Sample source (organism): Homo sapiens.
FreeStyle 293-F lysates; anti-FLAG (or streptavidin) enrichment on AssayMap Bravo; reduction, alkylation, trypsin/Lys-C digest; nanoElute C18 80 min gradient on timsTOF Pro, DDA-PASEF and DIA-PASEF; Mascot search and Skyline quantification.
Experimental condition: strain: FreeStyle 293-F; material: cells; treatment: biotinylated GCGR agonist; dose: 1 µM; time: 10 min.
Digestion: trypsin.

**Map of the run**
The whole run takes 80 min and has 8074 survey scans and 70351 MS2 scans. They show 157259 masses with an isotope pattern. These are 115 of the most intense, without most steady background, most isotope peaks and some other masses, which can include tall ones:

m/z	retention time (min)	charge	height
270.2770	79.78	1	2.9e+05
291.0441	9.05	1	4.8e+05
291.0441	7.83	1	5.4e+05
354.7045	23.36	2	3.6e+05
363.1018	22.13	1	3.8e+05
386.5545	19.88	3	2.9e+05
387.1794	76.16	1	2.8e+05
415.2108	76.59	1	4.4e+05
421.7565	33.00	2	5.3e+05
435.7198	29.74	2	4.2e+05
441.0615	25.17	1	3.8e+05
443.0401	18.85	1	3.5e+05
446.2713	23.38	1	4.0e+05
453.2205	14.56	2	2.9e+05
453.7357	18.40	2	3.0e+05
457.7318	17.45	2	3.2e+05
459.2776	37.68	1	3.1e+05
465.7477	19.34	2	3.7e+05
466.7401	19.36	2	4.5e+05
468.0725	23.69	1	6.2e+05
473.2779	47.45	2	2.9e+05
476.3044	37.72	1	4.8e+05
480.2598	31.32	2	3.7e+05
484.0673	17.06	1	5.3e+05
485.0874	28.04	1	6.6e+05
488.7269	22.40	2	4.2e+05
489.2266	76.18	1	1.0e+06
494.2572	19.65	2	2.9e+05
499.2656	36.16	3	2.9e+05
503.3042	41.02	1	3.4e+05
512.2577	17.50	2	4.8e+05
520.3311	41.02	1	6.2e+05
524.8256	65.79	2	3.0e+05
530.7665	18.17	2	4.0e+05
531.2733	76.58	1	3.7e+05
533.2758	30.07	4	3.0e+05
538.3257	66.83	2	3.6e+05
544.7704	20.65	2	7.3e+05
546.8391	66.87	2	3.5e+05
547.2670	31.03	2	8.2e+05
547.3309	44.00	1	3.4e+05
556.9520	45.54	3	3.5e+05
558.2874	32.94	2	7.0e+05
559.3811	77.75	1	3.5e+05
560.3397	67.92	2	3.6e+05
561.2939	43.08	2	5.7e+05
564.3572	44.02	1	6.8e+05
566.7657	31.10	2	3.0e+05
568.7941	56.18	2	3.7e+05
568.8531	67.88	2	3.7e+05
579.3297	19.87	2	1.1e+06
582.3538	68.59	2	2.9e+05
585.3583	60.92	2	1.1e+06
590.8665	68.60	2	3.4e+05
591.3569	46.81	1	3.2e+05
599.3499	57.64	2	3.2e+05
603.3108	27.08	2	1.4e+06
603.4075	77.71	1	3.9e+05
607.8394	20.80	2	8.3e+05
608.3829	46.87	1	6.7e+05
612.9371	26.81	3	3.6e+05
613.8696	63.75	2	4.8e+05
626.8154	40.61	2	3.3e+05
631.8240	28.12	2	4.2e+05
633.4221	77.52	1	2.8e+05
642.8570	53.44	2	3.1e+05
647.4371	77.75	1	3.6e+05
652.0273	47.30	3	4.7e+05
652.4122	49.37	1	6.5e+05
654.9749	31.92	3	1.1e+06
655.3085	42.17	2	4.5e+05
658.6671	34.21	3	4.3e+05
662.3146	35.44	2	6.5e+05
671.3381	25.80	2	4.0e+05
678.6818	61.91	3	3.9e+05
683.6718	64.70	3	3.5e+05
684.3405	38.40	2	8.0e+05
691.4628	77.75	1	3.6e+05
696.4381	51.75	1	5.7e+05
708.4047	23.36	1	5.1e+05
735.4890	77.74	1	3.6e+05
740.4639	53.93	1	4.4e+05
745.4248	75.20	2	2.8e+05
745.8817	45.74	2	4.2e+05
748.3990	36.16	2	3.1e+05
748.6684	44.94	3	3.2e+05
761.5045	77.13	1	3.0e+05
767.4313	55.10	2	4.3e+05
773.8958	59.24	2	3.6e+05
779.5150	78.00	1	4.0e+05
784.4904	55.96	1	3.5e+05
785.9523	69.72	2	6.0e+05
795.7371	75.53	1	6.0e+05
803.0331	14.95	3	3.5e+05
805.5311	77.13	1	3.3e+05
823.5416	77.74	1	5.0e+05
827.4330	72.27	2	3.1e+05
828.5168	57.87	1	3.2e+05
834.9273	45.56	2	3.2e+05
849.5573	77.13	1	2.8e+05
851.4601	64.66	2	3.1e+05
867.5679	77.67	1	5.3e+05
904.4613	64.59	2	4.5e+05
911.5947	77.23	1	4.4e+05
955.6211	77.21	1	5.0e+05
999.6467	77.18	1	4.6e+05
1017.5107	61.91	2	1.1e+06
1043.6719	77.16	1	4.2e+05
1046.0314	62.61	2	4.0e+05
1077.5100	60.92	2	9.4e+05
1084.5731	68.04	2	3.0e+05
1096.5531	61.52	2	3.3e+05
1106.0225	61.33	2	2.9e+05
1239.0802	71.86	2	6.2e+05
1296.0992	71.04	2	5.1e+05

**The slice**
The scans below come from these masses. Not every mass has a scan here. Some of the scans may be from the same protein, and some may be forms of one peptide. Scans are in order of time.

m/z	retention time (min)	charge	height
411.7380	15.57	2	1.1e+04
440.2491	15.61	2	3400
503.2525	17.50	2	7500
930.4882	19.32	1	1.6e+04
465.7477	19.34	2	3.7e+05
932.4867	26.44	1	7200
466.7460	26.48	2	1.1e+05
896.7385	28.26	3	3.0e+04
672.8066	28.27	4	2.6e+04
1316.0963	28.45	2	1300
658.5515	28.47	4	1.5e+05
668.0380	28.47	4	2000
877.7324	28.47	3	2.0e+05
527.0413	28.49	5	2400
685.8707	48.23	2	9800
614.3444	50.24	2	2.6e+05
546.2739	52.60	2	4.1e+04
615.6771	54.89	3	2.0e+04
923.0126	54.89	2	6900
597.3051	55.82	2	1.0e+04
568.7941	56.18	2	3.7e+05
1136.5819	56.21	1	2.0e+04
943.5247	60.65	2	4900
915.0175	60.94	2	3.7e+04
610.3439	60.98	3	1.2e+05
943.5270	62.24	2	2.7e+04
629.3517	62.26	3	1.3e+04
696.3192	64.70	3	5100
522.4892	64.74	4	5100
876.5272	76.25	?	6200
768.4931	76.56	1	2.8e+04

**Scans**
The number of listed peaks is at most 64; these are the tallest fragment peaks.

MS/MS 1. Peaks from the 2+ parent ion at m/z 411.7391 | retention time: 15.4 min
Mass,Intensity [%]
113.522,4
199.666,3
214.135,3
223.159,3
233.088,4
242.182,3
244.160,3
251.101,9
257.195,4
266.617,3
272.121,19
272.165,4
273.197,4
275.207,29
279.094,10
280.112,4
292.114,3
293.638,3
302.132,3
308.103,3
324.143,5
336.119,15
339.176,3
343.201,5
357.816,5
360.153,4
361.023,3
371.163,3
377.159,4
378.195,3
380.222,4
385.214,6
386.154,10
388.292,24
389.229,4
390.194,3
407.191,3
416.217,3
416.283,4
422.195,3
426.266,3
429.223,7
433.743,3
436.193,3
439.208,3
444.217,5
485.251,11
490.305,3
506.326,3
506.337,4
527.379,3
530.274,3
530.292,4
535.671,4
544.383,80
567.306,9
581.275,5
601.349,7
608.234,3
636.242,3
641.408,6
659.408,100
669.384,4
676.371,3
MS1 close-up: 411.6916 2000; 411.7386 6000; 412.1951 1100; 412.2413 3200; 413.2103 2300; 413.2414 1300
What each peak is: {"275.207": "y2", "388.292": "y3", "544.383": "y5", "659.408": "y6", "279.094": "b2", "336.119": "b3", "676.371": "b6", "257.195": "y2-H2O", "251.101": "a2", "272.121": "internal DGV"}
Proposed peptide: YDGVIKK [very high]
Protein: Lipoamide acyltransferase component of branched-chain alpha-keto acid dehydrogenase complex, mitochondrial (DBT, P11182)

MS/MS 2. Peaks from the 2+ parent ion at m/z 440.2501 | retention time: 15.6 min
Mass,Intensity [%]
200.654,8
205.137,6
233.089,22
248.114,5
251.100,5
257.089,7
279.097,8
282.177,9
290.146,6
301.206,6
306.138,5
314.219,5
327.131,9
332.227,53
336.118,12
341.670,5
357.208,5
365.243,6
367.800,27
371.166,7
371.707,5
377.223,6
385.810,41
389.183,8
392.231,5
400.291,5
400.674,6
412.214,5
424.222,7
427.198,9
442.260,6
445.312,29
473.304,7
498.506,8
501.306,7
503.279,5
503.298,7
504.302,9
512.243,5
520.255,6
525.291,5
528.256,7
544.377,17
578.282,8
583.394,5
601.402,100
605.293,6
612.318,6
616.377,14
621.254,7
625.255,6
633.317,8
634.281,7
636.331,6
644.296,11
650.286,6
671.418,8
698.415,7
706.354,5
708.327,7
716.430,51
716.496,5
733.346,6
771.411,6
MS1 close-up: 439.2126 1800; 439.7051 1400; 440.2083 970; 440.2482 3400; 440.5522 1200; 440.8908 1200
Compared with scan 1, this peptide measures about 57.02 Da heavier. Recurring here: that scan's b2 and b3. Shifted by that mass: scan 1's y2 to 332.227, y3 to 445.312, y5 to 601.402, y6 to 716.430.
What each peak is: {"332.227": "y2", "445.312": "y3", "544.377": "y4", "601.402": "y5", "301.206": "y5++", "716.430": "y6", "279.097": "b2", "336.118": "b3", "314.219": "y2-H2O", "698.415": "y6-H2O", "251.100": "a2"}
Proposed peptide: YDGVIK[+57.0215]K [low] / YDGVIKK[+57.0215] [very low]
Localization is not certain.
Protein: Lipoamide acyltransferase component of branched-chain alpha-keto acid dehydrogenase complex, mitochondrial (DBT, P11182), if the peptide is right

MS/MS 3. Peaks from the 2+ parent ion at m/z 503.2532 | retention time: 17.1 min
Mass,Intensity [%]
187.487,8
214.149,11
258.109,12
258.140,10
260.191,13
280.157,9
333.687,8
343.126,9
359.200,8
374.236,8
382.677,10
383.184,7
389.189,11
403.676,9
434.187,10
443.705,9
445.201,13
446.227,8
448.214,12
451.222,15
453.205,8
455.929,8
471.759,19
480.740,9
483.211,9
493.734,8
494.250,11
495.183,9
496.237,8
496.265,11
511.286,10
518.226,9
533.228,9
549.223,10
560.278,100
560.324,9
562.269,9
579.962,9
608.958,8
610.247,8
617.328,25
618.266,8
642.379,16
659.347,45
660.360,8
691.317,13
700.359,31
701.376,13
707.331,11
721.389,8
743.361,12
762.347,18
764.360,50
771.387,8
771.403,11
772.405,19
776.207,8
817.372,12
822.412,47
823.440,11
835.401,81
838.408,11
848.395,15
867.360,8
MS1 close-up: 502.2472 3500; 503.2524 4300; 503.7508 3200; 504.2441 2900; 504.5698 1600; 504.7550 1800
What each peak is: {"374.236": "y3", "617.328": "y5", "764.360": "y6", "382.677": "y6++", "835.401": "y7", "389.189": "b3", "518.226": "b4", "700.359": "y6-CH4SO", "771.403": "y7-CH4SO", "817.372": "y7-H2O", "494.250": "prec-H2O++"}
Proposed peptide: [+57.0215]-LAM[+15.9949]ENNIK [high]
Protein: Lipoamide acyltransferase component of branched-chain alpha-keto acid dehydrogenase complex, mitochondrial (DBT, P11182)

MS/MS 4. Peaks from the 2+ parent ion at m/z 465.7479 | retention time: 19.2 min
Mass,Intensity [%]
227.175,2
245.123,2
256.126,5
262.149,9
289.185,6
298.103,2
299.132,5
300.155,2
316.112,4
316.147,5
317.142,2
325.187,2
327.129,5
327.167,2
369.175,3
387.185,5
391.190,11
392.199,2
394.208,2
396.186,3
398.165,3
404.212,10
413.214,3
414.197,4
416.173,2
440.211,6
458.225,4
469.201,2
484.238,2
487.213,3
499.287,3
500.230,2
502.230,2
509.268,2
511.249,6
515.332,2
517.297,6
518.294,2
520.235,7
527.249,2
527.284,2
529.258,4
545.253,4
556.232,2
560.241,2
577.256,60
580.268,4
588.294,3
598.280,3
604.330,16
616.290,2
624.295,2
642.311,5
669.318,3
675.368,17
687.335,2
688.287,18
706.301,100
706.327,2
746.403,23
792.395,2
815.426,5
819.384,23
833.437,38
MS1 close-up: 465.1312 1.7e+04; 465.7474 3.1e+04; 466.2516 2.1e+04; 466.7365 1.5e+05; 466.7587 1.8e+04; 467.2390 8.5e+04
What each peak is: {"289.185": "y3", "404.212": "y4", "517.297": "y5", "604.330": "y6", "675.368": "y7", "746.403": "y8", "833.437": "y9", "256.126": "b3", "327.167": "b4", "414.197": "b5", "527.284": "b6", "642.311": "b7", "387.185": "y4-NH3", "499.287": "y5-H2O", "815.426": "y9-H2O", "396.186": "b5-H2O", "509.268": "b6-H2O", "624.295": "b7-H2O", "300.155": "internal IDA", "316.147": "internal SID"}
Proposed peptide: PSAASIDAAK [high]
Protein: Streptavidin (P22629, Streptomyces avidinii), a common contaminant
Likely interfering peptide: LLEGEESR, charge 2, m/z 466.74; its peaks: b2 227.175, y2 262.149, y4 520.235, y5 577.256, y6 706.301, y7 819.384

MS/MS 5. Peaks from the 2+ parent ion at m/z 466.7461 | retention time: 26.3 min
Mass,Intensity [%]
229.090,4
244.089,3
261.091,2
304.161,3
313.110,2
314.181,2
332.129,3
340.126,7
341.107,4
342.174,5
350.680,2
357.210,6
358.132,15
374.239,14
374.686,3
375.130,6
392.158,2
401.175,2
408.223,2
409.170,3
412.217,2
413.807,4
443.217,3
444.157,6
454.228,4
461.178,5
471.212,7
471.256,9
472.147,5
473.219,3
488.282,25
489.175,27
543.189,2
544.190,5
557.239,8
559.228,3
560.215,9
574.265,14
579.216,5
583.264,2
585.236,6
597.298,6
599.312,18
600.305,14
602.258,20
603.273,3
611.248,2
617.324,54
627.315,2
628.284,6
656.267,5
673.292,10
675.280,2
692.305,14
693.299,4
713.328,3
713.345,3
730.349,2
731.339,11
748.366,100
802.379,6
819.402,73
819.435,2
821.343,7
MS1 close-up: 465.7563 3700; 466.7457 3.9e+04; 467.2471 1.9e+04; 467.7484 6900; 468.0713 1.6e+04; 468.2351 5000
What each peak is: {"374.239": "y3", "488.282": "y4", "617.324": "y5", "748.366": "y6", "374.686": "y6++", "819.402": "y7", "673.292": "b6", "357.210": "y3-NH3", "471.256": "y4-NH3", "599.312": "y5-H2O", "730.349": "y6-H2O", "731.339": "y6-NH3", "802.379": "y7-NH3", "656.267": "b6-NH3", "229.090": "internal NN", "261.091": "internal ME", "332.129": "internal AME", "340.126": "internal ENN-H2O", "342.174": "internal NNI", "358.132": "internal ENN", "375.130": "internal MEN", "489.175": "internal MENN"}
Proposed peptide: LAMENNIK [very high]
Protein: Lipoamide acyltransferase component of branched-chain alpha-keto acid dehydrogenase complex, mitochondrial (DBT, P11182)

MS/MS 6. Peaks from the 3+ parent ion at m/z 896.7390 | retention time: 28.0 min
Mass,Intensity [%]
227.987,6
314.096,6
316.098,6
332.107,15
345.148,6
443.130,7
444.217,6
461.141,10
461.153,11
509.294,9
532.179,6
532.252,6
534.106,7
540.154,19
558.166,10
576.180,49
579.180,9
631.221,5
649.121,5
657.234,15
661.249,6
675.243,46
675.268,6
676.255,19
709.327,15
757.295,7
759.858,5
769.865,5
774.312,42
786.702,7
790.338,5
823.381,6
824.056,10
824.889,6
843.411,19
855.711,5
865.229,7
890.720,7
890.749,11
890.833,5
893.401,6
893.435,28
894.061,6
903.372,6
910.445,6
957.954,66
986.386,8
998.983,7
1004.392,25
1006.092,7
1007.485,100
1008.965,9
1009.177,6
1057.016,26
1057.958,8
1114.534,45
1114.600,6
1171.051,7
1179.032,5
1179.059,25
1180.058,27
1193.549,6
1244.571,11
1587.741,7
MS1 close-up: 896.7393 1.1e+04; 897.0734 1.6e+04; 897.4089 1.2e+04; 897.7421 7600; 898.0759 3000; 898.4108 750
What each peak is: {"1193.549": "y9", "709.327": "y11++", "1587.741": "y13", "893.435": "y15++", "957.954": "y16++", "1007.485": "y17++", "1057.016": "y18++", "1114.534": "y19++", "1179.059": "y20++", "332.107": "b3", "461.153": "b4", "576.180": "b5", "675.243": "b6", "774.312": "b7", "903.372": "b8", "1004.392": "b9", "998.983": "y17-NH3++", "314.096": "b3-H2O", "558.166": "b5-H2O", "657.234": "b6-H2O", "986.386": "b9-H2O", "890.749": "prec-H2O+++"}
Proposed peptide: DSEEDVVETPAVSHDEHTH[+57.0215]QEIK [very low] / DSEEDVVETPAVSHDEH[+57.0215]THQEIK [very low] / DSEEDVVETPAVSHDEHTHQE[+57.0215]IK [very low]
Localization is not certain.
Protein: Lipoamide acyltransferase component of branched-chain alpha-keto acid dehydrogenase complex, mitochondrial (DBT, P11182), if the peptide is right

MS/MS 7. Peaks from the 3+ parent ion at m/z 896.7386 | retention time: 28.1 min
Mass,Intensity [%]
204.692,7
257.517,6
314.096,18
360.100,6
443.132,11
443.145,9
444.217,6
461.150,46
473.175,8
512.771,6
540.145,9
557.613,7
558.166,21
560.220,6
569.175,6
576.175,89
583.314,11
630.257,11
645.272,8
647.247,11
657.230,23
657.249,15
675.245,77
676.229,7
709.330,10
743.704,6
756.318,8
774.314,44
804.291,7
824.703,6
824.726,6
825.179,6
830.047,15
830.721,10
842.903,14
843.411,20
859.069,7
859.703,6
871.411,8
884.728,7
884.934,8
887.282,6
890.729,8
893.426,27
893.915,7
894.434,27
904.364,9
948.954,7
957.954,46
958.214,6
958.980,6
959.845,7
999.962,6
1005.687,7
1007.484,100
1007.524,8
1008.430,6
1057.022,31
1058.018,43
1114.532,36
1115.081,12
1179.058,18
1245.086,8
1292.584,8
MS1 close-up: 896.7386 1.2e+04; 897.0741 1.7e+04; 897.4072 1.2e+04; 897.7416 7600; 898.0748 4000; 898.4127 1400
What each peak is: {"709.330": "y11++", "842.903": "y14++", "893.426": "y15++", "957.954": "y16++", "1007.484": "y17++", "1057.022": "y18++", "1114.532": "y19++", "1179.058": "y20++", "461.150": "b4", "576.175": "b5", "675.245": "b6", "774.314": "b7", "948.954": "y16-H2O++", "314.096": "b3-H2O", "443.145": "b4-H2O", "558.166": "b5-H2O", "657.230": "b6-H2O", "647.247": "a6", "890.729": "prec-H2O+++", "843.411": "y14++ 13C"}
Proposed peptide: DSEEDVVETPAVSHDEHTH[+57.0215]QEIK [very low] / DSEEDVVETPAVSHDEH[+57.0215]THQEIK [very low] / DSEEDVVETPAVSH[+57.0215]DEHTHQEIK [very low]
Localization is not certain.
Protein: Lipoamide acyltransferase component of branched-chain alpha-keto acid dehydrogenase complex, mitochondrial (DBT, P11182), if the peptide is right

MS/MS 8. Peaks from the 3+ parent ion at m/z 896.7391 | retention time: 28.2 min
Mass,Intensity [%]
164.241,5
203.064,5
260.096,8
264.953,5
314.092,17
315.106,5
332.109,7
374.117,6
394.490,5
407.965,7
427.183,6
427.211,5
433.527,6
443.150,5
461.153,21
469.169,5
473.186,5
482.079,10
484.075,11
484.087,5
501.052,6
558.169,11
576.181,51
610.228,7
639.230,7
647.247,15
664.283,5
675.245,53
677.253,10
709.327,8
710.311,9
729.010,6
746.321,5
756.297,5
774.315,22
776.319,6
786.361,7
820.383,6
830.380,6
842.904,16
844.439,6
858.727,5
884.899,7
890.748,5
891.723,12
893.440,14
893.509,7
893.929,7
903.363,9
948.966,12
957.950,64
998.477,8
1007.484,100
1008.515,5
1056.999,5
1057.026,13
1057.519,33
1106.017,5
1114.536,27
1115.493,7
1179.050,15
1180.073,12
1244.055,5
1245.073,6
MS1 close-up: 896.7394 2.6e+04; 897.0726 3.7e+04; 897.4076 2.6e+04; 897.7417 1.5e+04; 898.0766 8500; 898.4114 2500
What each peak is: {"709.327": "y11++", "842.904": "y14++", "893.440": "y15++", "957.950": "y16++", "1007.484": "y17++", "1057.026": "y18++", "1114.536": "y19++", "1179.050": "y20++", "203.064": "b2", "332.109": "b3", "461.153": "b4", "576.181": "b5", "675.245": "b6", "774.315": "b7", "903.363": "b8", "884.899": "y15-NH3++", "998.477": "y17-H2O++", "1106.017": "y19-NH3++", "314.092": "b3-H2O", "558.169": "b5-H2O", "756.297": "b7-H2O", "647.247": "a6", "746.321": "a7", "890.748": "prec-H2O+++", "374.117": "internal EED", "469.169": "internal SHDE", "473.186": "internal EEDV", "1057.519": "y18++ 13C"}
Proposed peptide: DSEEDVVETPAVSHDEHTH[+57.0215]QEIK [very low] / DSEEDVVETPAVSHDEH[+57.0215]THQEIK [very low] / DSEEDVVETPAVSH[+57.0215]DEHTHQEIK [very low]
Localization is not certain.
Protein: Lipoamide acyltransferase component of branched-chain alpha-keto acid dehydrogenase complex, mitochondrial (DBT, P11182), if the peptide is right

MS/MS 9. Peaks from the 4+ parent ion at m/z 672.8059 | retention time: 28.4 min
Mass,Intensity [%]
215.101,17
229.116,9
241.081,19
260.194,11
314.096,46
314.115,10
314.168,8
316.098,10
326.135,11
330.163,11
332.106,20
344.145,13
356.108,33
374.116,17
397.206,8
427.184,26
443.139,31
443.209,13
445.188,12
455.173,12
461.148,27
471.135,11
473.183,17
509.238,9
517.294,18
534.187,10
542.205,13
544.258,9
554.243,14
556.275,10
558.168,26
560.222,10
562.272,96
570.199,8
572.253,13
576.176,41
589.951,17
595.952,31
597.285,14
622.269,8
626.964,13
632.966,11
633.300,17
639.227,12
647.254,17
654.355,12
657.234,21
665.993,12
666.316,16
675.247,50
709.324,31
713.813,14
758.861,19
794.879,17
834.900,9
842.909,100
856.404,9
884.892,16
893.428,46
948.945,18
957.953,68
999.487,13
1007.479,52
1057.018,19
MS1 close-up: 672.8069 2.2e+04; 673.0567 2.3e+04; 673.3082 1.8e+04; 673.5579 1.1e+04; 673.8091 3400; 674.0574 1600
What each peak is: {"260.194": "y2", "517.294": "y4", "654.355": "y5", "597.285": "y9++", "709.324": "y11++", "758.861": "y12++", "842.909": "y14++", "562.272": "y14+++", "893.428": "y15++", "595.952": "y15+++", "957.953": "y16++", "1007.479": "y17++", "1057.018": "y18++", "332.106": "b3", "461.148": "b4", "576.176": "b5", "675.247": "b6", "948.945": "y16-H2O++", "314.096": "b3-H2O", "443.139": "b4-H2O", "558.168": "b5-H2O", "657.234": "b6-H2O", "647.254": "a6", "215.101": "internal DV", "229.116": "internal VE", "314.168": "internal DVV", "326.135": "internal EDV-H2O", "330.163": "internal VET", "344.145": "internal EDV", "356.108": "internal EED-H2O", "374.116": "internal EED", "443.209": "internal EDVV"}
Proposed peptide: DSEEDVVETPAVSHDEH[+57.0215]THQEIK [low] / DSEEDVVETPAVSH[+57.0215]DEHTHQEIK [very low] / DSEEDVVETPAVSHDE[+57.0215]HTHQEIK [very low] / DSEEDVVETPAVSHD[+57.0215]EHTHQEIK [very low]
Localization is not certain.
Protein: Lipoamide acyltransferase component of branched-chain alpha-keto acid dehydrogenase complex, mitochondrial (DBT, P11182), if the peptide is right

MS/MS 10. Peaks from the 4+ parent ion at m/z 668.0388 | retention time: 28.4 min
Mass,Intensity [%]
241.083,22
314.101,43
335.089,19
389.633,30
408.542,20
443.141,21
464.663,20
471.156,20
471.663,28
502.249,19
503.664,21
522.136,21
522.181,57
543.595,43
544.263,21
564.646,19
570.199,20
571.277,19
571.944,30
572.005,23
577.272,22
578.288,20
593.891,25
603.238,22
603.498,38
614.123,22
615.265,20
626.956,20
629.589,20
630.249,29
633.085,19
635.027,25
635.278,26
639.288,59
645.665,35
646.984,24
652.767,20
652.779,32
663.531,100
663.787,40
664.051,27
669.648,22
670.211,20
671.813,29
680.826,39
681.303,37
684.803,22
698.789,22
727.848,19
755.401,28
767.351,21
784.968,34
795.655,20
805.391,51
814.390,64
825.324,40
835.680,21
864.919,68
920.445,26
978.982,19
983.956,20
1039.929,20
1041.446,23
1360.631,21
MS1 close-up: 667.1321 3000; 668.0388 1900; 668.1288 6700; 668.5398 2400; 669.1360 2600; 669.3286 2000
What each peak is: {"755.401": "y6", "1360.631": "y11", "680.826": "y11++", "814.390": "y14++", "864.919": "y15++", "978.982": "y17++", "767.351": "y20+++", "614.123": "b5", "502.249": "y8-H2O++", "671.813": "y11-H2O++", "805.391": "y14-H2O++", "920.445": "y16-H2O++", "663.531": "prec-H2O++++", "663.787": "prec-NH3++++"}
Proposed peptide: DSEEDVVETPAVSHDEHTHQEIK with a calcium ion in place of two protons (+37.947 Da) (unlocalised) [low]
Protein: Lipoamide acyltransferase component of branched-chain alpha-keto acid dehydrogenase complex, mitochondrial (DBT, P11182), if the peptide is right

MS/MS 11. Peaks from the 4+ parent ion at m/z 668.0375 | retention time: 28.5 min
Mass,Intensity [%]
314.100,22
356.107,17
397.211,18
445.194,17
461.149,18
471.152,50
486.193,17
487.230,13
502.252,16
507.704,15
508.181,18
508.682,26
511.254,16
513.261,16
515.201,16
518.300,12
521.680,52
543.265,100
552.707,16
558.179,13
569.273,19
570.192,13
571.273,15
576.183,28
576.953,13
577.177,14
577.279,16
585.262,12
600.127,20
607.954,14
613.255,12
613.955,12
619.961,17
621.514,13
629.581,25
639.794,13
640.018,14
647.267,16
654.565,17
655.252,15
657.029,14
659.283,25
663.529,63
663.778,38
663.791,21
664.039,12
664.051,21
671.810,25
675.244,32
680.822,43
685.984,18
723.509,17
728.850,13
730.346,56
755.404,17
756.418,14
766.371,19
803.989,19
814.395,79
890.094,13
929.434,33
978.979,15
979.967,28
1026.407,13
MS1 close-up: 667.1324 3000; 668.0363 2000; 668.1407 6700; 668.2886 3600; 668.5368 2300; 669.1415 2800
What each peak is: {"755.404": "y6", "511.254": "y8++", "680.822": "y11++", "730.346": "y12++", "487.230": "y12+++", "814.395": "y14++", "543.265": "y14+++", "576.953": "y15+++", "929.434": "y16++", "619.961": "y16+++", "978.979": "y17++", "585.262": "y20++++", "461.149": "b4", "803.989": "b21+++", "502.252": "y8-H2O++", "671.810": "y11-H2O++", "314.100": "b3-H2O", "663.529": "prec-H2O++++", "663.778": "prec-NH3++++"}
Proposed peptide: DSEEDVVETPAVSHDEHTHQEIK with a calcium ion in place of two protons (+37.947 Da); the site is not settled [low]
Protein: Lipoamide acyltransferase component of branched-chain alpha-keto acid dehydrogenase complex, mitochondrial (DBT, P11182), if the peptide is right

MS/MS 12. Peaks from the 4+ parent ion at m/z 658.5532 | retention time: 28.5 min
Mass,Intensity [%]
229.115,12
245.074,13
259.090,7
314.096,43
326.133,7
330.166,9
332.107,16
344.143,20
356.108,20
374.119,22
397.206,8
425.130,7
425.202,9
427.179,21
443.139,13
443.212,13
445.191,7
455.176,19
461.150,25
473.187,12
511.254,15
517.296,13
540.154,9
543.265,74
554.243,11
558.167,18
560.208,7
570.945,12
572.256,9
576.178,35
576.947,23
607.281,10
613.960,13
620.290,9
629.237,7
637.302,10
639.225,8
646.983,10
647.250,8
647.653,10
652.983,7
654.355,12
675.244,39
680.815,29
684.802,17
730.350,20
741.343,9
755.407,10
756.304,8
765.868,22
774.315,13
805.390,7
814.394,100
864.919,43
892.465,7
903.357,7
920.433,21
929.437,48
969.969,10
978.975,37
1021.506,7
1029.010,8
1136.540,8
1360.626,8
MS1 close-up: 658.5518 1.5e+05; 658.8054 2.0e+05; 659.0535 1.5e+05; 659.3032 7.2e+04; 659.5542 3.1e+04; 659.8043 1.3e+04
What each peak is: {"517.296": "y4", "654.355": "y5", "755.407": "y6", "892.465": "y7", "1021.506": "y8", "511.254": "y8++", "1136.540": "y9", "637.302": "y10++", "425.202": "y10+++", "1360.626": "y11", "680.815": "y11++", "730.350": "y12++", "765.868": "y13++", "814.394": "y14++", "543.265": "y14+++", "864.919": "y15++", "576.947": "y15+++", "929.437": "y16++", "978.975": "y17++", "652.983": "y17+++", "332.107": "b3", "461.150": "b4", "576.178": "b5", "675.244": "b6", "774.315": "b7", "903.357": "b8", "805.390": "y14-H2O++", "920.433": "y16-H2O++", "969.969": "y17-H2O++", "314.096": "b3-H2O", "443.139": "b4-H2O", "558.167": "b5-H2O", "756.304": "b7-H2O", "647.250": "a6", "245.074": "internal ED", "259.090": "internal EE", "326.133": "internal EDV-H2O", "330.166": "internal VET", "344.143": "internal EDV", "356.108": "internal EED-H2O", "374.119": "internal EED", "443.212": "internal EDVV", "473.187": "internal EEDV", "607.281": "internal PAVSHD"}
Proposed peptide: DSEEDVVETPAVSHDEHTHQEIK [very high]
Protein: Lipoamide acyltransferase component of branched-chain alpha-keto acid dehydrogenase complex, mitochondrial (DBT, P11182)

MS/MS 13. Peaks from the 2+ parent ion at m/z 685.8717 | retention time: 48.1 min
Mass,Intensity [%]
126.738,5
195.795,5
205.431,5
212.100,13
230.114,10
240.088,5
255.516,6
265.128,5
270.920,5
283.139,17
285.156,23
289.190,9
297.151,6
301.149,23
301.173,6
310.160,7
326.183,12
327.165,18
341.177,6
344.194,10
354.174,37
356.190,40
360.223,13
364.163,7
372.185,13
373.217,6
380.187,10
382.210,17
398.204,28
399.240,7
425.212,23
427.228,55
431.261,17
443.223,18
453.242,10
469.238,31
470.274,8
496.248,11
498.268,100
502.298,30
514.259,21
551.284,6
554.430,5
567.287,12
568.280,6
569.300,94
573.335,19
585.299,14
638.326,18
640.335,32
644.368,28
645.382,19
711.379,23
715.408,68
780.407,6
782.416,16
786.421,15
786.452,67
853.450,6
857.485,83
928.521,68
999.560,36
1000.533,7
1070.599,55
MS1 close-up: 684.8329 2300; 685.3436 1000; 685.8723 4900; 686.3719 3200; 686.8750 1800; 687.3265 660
What each peak is: -
Proposed peptide: unidentified

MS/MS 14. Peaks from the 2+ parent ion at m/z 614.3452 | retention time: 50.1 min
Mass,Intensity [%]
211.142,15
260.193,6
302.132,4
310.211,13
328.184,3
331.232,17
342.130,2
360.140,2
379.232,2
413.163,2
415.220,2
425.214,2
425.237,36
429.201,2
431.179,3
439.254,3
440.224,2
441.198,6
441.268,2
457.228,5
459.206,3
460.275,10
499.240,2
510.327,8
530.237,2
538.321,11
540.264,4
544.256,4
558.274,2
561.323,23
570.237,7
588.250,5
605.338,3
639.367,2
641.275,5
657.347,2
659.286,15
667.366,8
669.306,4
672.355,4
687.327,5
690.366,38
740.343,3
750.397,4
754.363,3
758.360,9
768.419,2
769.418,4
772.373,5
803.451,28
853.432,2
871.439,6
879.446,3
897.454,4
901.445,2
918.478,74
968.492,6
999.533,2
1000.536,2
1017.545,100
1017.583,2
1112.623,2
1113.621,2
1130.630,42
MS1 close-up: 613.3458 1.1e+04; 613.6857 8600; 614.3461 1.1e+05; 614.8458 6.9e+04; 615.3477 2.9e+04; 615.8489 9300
What each peak is: {"260.193": "y2", "331.232": "y3", "460.275": "y4", "561.323": "y5", "690.366": "y6", "803.451": "y7", "918.478": "y8", "1017.545": "y9", "1130.630": "y10", "211.142": "b2", "310.211": "b3", "425.237": "b4", "538.321": "b5", "667.366": "b6", "768.419": "b7", "897.454": "b8", "968.492": "b9", "672.355": "y6-H2O", "901.445": "y8-NH3", "999.533": "y9-H2O", "1112.623": "y10-H2O", "750.397": "b7-H2O", "879.446": "b8-H2O", "510.327": "a5", "639.367": "a6", "605.338": "prec-H2O++", "302.132": "internal TEA", "328.184": "internal LVD", "342.130": "internal ETE-H2O", "360.140": "internal ETE", "415.220": "internal TEAL", "431.179": "internal ETEA", "441.268": "internal LVDI", "457.228": "internal VDIE", "459.206": "internal DIET", "1000.536": "y9-H2O 13C", "1113.621": "y10-H2O 13C"}
Proposed peptide: PLVDIETEALK [very high]
Protein: Lipoamide acyltransferase component of branched-chain alpha-keto acid dehydrogenase complex, mitochondrial (DBT, P11182)

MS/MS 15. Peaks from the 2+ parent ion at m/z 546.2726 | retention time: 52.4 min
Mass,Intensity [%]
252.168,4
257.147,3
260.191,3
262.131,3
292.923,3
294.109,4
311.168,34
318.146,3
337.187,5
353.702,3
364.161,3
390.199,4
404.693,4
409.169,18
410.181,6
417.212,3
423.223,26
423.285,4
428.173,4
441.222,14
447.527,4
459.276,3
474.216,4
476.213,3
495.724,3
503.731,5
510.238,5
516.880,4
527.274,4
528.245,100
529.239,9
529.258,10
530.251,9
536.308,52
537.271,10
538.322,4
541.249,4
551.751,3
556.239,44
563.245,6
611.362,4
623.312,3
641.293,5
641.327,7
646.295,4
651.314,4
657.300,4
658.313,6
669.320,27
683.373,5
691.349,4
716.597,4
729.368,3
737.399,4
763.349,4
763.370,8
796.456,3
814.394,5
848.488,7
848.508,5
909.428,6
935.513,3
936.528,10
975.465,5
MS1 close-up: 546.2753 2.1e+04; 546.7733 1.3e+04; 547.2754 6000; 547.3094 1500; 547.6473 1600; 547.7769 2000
What each peak is: {"423.223": "y3", "536.308": "y4", "556.239": "b5", "669.320": "b6", "651.314": "b6-H2O", "528.245": "a5", "641.327": "a6", "537.271": "prec-H2O++"}
Proposed peptide: SPEQNLFEK [low]
Protein: Pannexin-2 (PANX2, Q96RD6), if the peptide is right

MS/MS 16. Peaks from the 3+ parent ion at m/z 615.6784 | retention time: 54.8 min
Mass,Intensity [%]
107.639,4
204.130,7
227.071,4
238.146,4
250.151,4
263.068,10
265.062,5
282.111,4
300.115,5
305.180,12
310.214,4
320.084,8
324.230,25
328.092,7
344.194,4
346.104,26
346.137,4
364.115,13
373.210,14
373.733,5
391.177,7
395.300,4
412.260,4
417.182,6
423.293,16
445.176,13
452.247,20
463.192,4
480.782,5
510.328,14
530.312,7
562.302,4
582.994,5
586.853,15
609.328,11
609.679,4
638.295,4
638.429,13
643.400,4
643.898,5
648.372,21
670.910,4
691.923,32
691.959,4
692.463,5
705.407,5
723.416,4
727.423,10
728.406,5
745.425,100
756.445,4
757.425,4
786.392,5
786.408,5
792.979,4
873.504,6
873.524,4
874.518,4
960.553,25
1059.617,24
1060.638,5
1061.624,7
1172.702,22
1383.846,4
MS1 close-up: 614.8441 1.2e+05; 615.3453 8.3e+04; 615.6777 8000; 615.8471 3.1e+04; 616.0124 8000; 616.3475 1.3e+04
What each peak is: {"204.130": "y2", "305.180": "y3", "452.247": "y4", "648.372": "y6", "745.425": "y7", "373.210": "y7++", "873.524": "y8", "960.553": "y9", "480.782": "y9++", "1059.617": "y10", "530.312": "y10++", "1172.702": "y11", "586.853": "y11++", "643.400": "y12++", "691.923": "y13++", "263.068": "b2", "364.115": "b3", "463.192": "b4", "786.408": "b7", "727.423": "y7-H2O", "728.406": "y7-NH3", "346.104": "b3-H2O", "445.176": "b4-H2O", "609.679": "prec-H2O+++", "310.214": "internal VPI", "324.230": "internal PIL", "344.194": "internal PVF", "423.293": "internal VPIL", "510.328": "internal PILVS", "643.898": "y12++ 13C"}
Proposed peptide: DM[+15.9949]TVPILVSKPPVFTGK [very high]
Protein: Lipoamide acyltransferase component of branched-chain alpha-keto acid dehydrogenase complex, mitochondrial (DBT, P11182)

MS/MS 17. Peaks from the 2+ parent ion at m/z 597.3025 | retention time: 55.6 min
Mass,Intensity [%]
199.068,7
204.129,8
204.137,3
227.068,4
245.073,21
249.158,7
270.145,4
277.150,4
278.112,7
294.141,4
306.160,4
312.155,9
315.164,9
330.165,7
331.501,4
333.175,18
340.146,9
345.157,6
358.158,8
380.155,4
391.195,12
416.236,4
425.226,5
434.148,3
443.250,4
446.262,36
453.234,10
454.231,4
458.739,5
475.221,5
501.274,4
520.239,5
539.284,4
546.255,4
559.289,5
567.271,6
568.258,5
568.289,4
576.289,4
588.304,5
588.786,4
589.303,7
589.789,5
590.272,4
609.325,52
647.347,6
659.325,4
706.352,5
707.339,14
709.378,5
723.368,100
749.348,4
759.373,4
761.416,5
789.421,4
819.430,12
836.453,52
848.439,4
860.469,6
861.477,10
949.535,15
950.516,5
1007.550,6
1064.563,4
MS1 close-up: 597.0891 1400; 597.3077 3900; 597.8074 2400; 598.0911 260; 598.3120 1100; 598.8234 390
What each peak is: {"333.175": "y2", "446.262": "y3", "609.325": "y4", "723.368": "y5", "836.453": "y6", "949.535": "y7", "1064.563": "y8", "358.158": "b3", "315.164": "y2-H2O", "819.430": "y6-NH3", "227.068": "b2-H2O", "453.234": "b4-H2O", "568.258": "b5-NH3", "330.165": "a3", "588.304": "prec-H2O++", "278.112": "internal NY", "391.195": "internal LNY"}
Proposed peptide: EDILNYLE[+57.0215]K [moderate] / EDILNYLEK[+57.0215] [very low]
Localization is not certain.
Protein: Lipoamide acyltransferase component of branched-chain alpha-keto acid dehydrogenase complex, mitochondrial (DBT, P11182), if the peptide is right

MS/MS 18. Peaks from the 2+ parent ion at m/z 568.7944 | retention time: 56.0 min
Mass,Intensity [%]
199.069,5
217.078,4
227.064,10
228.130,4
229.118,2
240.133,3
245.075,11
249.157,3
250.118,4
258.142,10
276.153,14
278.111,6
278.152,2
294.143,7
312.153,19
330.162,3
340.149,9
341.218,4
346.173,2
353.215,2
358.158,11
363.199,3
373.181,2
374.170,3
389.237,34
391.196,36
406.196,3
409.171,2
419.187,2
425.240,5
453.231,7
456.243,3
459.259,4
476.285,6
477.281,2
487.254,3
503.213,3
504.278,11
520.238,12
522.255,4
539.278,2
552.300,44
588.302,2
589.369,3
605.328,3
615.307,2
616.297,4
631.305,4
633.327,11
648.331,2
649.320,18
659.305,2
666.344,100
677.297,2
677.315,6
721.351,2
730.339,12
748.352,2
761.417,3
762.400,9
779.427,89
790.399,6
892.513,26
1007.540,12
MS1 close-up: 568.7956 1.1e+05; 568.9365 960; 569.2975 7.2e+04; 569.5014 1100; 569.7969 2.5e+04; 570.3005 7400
What each peak is: {"276.153": "y2", "389.237": "y3", "552.300": "y4", "666.344": "y5", "779.427": "y6", "892.513": "y7", "1007.540": "y8", "504.278": "y8++", "245.075": "b2", "358.158": "b3", "748.352": "b6", "258.142": "y2-H2O", "648.331": "y5-H2O", "649.320": "y5-NH3", "761.417": "y6-H2O", "762.400": "y6-NH3", "227.064": "b2-H2O", "340.149": "b3-H2O", "453.231": "b4-H2O", "730.339": "b6-H2O", "217.078": "a2", "330.162": "a3", "229.118": "internal DI", "250.118": "internal NY-CO", "278.111": "internal NY", "341.218": "internal ILN", "391.196": "internal LNY", "406.196": "internal YLE", "456.243": "internal DILN", "520.238": "internal NYLE"}
Proposed peptide: EDILNYLEK [very high]
Protein: Lipoamide acyltransferase component of branched-chain alpha-keto acid dehydrogenase complex, mitochondrial (DBT, P11182)

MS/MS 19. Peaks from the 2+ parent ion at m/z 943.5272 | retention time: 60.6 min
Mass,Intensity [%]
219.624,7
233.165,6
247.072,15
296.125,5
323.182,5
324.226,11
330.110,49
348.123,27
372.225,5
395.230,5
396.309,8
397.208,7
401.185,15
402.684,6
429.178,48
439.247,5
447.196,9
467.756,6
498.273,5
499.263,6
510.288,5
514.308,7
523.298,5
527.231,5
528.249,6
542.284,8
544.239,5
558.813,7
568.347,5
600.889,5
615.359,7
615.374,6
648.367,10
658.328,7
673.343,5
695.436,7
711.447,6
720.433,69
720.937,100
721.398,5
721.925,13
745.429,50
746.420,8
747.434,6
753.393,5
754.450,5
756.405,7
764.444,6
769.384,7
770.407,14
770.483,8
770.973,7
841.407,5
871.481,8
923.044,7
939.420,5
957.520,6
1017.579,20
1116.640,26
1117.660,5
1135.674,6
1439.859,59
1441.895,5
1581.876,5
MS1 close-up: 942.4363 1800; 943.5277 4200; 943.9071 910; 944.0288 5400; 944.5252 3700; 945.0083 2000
What each peak is: {"648.367": "y6", "745.429": "y7", "1017.579": "y9", "1116.640": "y10", "558.813": "y10++", "615.359": "y11++", "1439.859": "y13", "720.433": "y13++", "247.072": "b2", "348.123": "b3", "447.196": "b4", "544.239": "b5", "770.407": "b7", "1581.876": "b14", "330.110": "b3-H2O", "429.178": "b4-H2O", "324.226": "internal PIL", "372.225": "internal VSK[+57.0215]", "720.937": "y13++ 13C"}
Proposed peptide: DMTVPILVSK[+57.0215]PPVFTGK [moderate]
Protein: Lipoamide acyltransferase component of branched-chain alpha-keto acid dehydrogenase complex, mitochondrial (DBT, P11182), if the peptide is right

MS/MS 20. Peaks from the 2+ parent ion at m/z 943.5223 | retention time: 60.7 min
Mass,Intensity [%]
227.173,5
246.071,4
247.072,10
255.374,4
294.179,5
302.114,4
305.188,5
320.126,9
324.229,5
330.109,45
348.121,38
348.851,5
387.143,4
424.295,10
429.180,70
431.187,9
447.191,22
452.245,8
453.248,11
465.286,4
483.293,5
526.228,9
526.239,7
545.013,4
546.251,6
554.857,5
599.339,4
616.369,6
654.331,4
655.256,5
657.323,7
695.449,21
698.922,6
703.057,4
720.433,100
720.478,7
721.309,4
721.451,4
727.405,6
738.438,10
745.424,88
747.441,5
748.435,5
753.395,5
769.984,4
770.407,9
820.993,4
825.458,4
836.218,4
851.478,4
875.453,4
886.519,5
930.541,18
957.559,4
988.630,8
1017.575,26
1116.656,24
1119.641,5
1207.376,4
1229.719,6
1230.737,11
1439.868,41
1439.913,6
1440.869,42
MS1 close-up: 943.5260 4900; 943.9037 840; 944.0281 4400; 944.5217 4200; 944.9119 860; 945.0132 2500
What each peak is: {"452.245": "y4", "745.424": "y7", "930.541": "y8", "1017.575": "y9", "1116.656": "y10", "1229.719": "y11", "1439.868": "y13", "720.433": "y13++", "769.984": "y14++", "247.072": "b2", "348.121": "b3", "447.191": "b4", "657.323": "b6", "770.407": "b7", "727.405": "y7-H2O", "330.109": "b3-H2O", "429.180": "b4-H2O", "526.228": "b5-H2O", "851.478": "b8-H2O", "320.126": "a3", "227.173": "internal IL", "294.179": "internal PPV", "324.229": "internal PIL", "695.449": "internal PILVSK[+57.0215]", "1440.869": "y13 13C"}
Proposed peptide: DMTVPILVSK[+57.0215]PPVFTGK [high]
Protein: Lipoamide acyltransferase component of branched-chain alpha-keto acid dehydrogenase complex, mitochondrial (DBT, P11182)

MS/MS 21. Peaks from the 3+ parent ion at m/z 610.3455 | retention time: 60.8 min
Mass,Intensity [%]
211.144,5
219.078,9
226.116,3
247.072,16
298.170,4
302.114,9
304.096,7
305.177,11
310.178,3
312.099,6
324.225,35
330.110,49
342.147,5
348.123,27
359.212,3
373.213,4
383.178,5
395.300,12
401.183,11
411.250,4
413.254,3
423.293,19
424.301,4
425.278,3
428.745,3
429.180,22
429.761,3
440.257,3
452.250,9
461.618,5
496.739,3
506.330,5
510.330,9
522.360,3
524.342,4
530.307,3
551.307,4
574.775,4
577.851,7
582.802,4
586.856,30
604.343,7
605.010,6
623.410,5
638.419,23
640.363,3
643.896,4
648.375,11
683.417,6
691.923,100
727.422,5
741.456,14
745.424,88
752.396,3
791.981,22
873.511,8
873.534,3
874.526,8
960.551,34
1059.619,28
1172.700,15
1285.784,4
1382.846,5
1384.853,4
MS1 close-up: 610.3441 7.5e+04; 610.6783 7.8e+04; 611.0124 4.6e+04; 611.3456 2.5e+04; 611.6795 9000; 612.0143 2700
Relative to scan 20, the neutral mass is about 57.02 Da lighter. Shared peaks include that scan's b2, b3, y4 and y7. Moved by the same mass: scan 20's y8 to 873.511, y9 to 960.551, y10 to 1059.619, y11 to 1172.700, y13 to 1382.846.
What each peak is: {"305.177": "y3", "452.250": "y4", "648.375": "y6", "745.424": "y7", "373.213": "y7++", "873.511": "y8", "960.551": "y9", "1059.619": "y10", "530.307": "y10++", "1172.700": "y11", "586.856": "y11++", "1285.784": "y12", "1382.846": "y13", "691.923": "y13++", "741.456": "y14++", "791.981": "y15++", "247.072": "b2", "348.123": "b3", "428.745": "y8-NH3++", "577.851": "y11-H2O++", "683.417": "y13-NH3++", "330.110": "b3-H2O", "429.180": "b4-H2O", "752.396": "b7-H2O", "219.078": "a2", "604.343": "prec-H2O+++", "211.144": "internal PI", "324.225": "internal PIL", "423.293": "internal VPIL", "510.330": "internal PILVS", "638.419": "internal PILVSK"}
Proposed peptide: DMTVPILVSKPPVFTGK [very high]
Protein: Lipoamide acyltransferase component of branched-chain alpha-keto acid dehydrogenase complex, mitochondrial (DBT, P11182)

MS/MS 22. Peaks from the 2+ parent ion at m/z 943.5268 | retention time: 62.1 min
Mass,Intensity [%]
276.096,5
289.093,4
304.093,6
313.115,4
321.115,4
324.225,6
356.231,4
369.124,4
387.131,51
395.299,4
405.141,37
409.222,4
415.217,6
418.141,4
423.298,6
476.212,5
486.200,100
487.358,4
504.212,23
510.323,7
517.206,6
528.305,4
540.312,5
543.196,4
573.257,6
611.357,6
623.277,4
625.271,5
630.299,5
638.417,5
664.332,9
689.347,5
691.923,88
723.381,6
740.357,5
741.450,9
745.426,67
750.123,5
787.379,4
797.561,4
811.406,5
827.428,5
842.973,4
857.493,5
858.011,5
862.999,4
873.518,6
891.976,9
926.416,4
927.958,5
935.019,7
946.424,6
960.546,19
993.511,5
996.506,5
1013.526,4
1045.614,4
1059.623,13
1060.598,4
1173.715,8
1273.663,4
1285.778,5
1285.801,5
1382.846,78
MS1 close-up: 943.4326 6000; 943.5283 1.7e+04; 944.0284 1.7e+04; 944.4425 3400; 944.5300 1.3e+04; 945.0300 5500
Against scan 21, this peptide measures about 57.02 Da heavier. Recurring here: that scan's y7, y8, y9, y10, y12, y13, y13++ and y14++. Moved by the same mass: scan 21's b2 to 304.093, b3 to 405.141.
What each peak is: {"745.426": "y7", "873.518": "y8", "960.546": "y9", "1059.623": "y10", "1285.778": "y12", "1382.846": "y13", "691.923": "y13++", "741.450": "y14++", "857.493": "y16++", "304.093": "b2", "405.141": "b3", "504.212": "b4", "827.428": "b7", "1013.526": "b9", "387.131": "b3-H2O", "486.200": "b4-H2O", "276.096": "a2", "476.212": "a4", "935.019": "prec-NH3++", "324.225": "internal PIL", "510.323": "internal PILVS", "638.417": "internal PILVSK"}
Proposed peptide: [+57.0215]-DMTVPILVSKPPVFTGK [high]
Protein: Lipoamide acyltransferase component of branched-chain alpha-keto acid dehydrogenase complex, mitochondrial (DBT, P11182)

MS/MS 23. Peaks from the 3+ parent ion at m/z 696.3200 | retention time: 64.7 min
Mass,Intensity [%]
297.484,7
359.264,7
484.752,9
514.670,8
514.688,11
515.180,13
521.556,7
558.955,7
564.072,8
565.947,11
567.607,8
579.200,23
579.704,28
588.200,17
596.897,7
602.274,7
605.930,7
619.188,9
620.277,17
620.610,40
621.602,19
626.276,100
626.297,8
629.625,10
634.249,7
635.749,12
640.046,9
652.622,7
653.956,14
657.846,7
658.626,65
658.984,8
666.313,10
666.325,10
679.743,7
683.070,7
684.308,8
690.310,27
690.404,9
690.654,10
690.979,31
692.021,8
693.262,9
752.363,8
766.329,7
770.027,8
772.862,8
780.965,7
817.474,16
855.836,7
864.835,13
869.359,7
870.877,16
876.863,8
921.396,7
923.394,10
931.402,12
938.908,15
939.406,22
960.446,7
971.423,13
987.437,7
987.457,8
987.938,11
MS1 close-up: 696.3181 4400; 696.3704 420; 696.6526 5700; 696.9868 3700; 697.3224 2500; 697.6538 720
What each peak is: {"359.264": "y3", "817.474": "y7", "938.908": "y15++", "626.276": "y15+++", "987.437": "y16++", "658.626": "y16+++", "514.688": "b8++", "579.200": "b9++", "635.749": "b10++", "693.262": "b11++", "864.835": "b14++", "921.396": "b15++", "855.836": "b14-H2O++", "690.310": "prec-H2O+++", "690.654": "prec-NH3+++", "579.704": "b9++ 13C", "939.406": "y15++ 13C", "987.938": "y16++ 13C"}
Proposed peptide: IPHFGYC[+57.0215]DEIDLTELVK and a calcium ion in place of two protons (+37.947 Da), position not fixed by the fragments [high]
Protein: Lipoamide acyltransferase component of branched-chain alpha-keto acid dehydrogenase complex, mitochondrial (DBT, P11182)

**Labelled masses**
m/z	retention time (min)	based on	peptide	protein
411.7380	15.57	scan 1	YDGVIKK	DBT
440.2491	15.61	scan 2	YDGVIK[+57.0215]K (uncertain)	DBT, if the peptide is right
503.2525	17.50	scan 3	[+57.0215]-LAM[+15.9949]ENNIK	DBT
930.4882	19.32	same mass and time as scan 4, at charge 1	PSAASIDAAK	Streptavidin (P22629) of Streptomyces avidinii, a contaminant
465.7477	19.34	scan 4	PSAASIDAAK	Streptavidin (P22629) of Streptomyces avidinii, a contaminant
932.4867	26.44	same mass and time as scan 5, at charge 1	LAMENNIK	DBT
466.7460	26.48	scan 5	LAMENNIK	DBT
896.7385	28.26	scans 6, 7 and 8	DSEEDVVETPAVSHDEHTH[+57.0215]QEIK (only a guess)	DBT, if the peptide is right
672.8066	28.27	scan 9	DSEEDVVETPAVSHDEH[+57.0215]THQEIK (only a guess)	DBT, if the peptide is right
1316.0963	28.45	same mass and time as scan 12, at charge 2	DSEEDVVETPAVSHDEHTHQEIK	DBT
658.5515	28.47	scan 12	DSEEDVVETPAVSHDEHTHQEIK	DBT
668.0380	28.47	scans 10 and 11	DSEEDVVETPAVSHDEHTHQEIK plus a calcium ion in place of two protons (+37.947 Da), site not determined (only a guess)	DBT, if the peptide is right
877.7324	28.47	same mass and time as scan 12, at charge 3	DSEEDVVETPAVSHDEHTHQEIK	DBT
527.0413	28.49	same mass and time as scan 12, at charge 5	DSEEDVVETPAVSHDEHTHQEIK	DBT
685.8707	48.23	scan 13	unlabelled	-
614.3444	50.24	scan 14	PLVDIETEALK	DBT
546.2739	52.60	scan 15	SPEQNLFEK (uncertain)	PANX2, if the peptide is right
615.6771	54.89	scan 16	DM[+15.9949]TVPILVSKPPVFTGK	DBT
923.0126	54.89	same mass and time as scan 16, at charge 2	DM[+15.9949]TVPILVSKPPVFTGK	DBT
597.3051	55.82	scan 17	EDILNYLE[+57.0215]K (uncertain)	DBT, if the peptide is right
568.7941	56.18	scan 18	EDILNYLEK	DBT
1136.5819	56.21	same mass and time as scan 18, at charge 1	EDILNYLEK	DBT
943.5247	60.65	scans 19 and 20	DMTVPILVSK[+57.0215]PPVFTGK	DBT
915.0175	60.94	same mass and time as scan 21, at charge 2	DMTVPILVSKPPVFTGK	DBT
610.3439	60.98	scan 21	DMTVPILVSKPPVFTGK	DBT
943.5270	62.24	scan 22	[+57.0215]-DMTVPILVSKPPVFTGK	DBT
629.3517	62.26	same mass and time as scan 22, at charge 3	[+57.0215]-DMTVPILVSKPPVFTGK	DBT
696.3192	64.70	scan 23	IPHFGYC[+57.0215]DEIDLTELVK with a calcium ion in place of two protons (+37.947 Da) (unlocalised)	DBT
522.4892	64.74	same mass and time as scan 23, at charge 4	IPHFGYC[+57.0215]DEIDLTELVK with a calcium ion in place of two protons (+37.947 Da); the site is not settled	DBT
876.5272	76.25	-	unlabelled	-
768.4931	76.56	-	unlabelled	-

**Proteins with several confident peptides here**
- Scans 1, 3, 5, 12, 14, 16, 18, 20, 21, 22 and 23: 7 peptides of Lipoamide acyltransferase component of branched-chain alpha-keto acid dehydrogenase complex, mitochondrial (DBT, P11182). These scans cover residues 114-120, 134-167, 180-187, 203-211, 234-250 and 273-289 of its 482 residues. Scans 2, 6, 7, 8, 9, 10, 11, 17 and 19 may belong here too.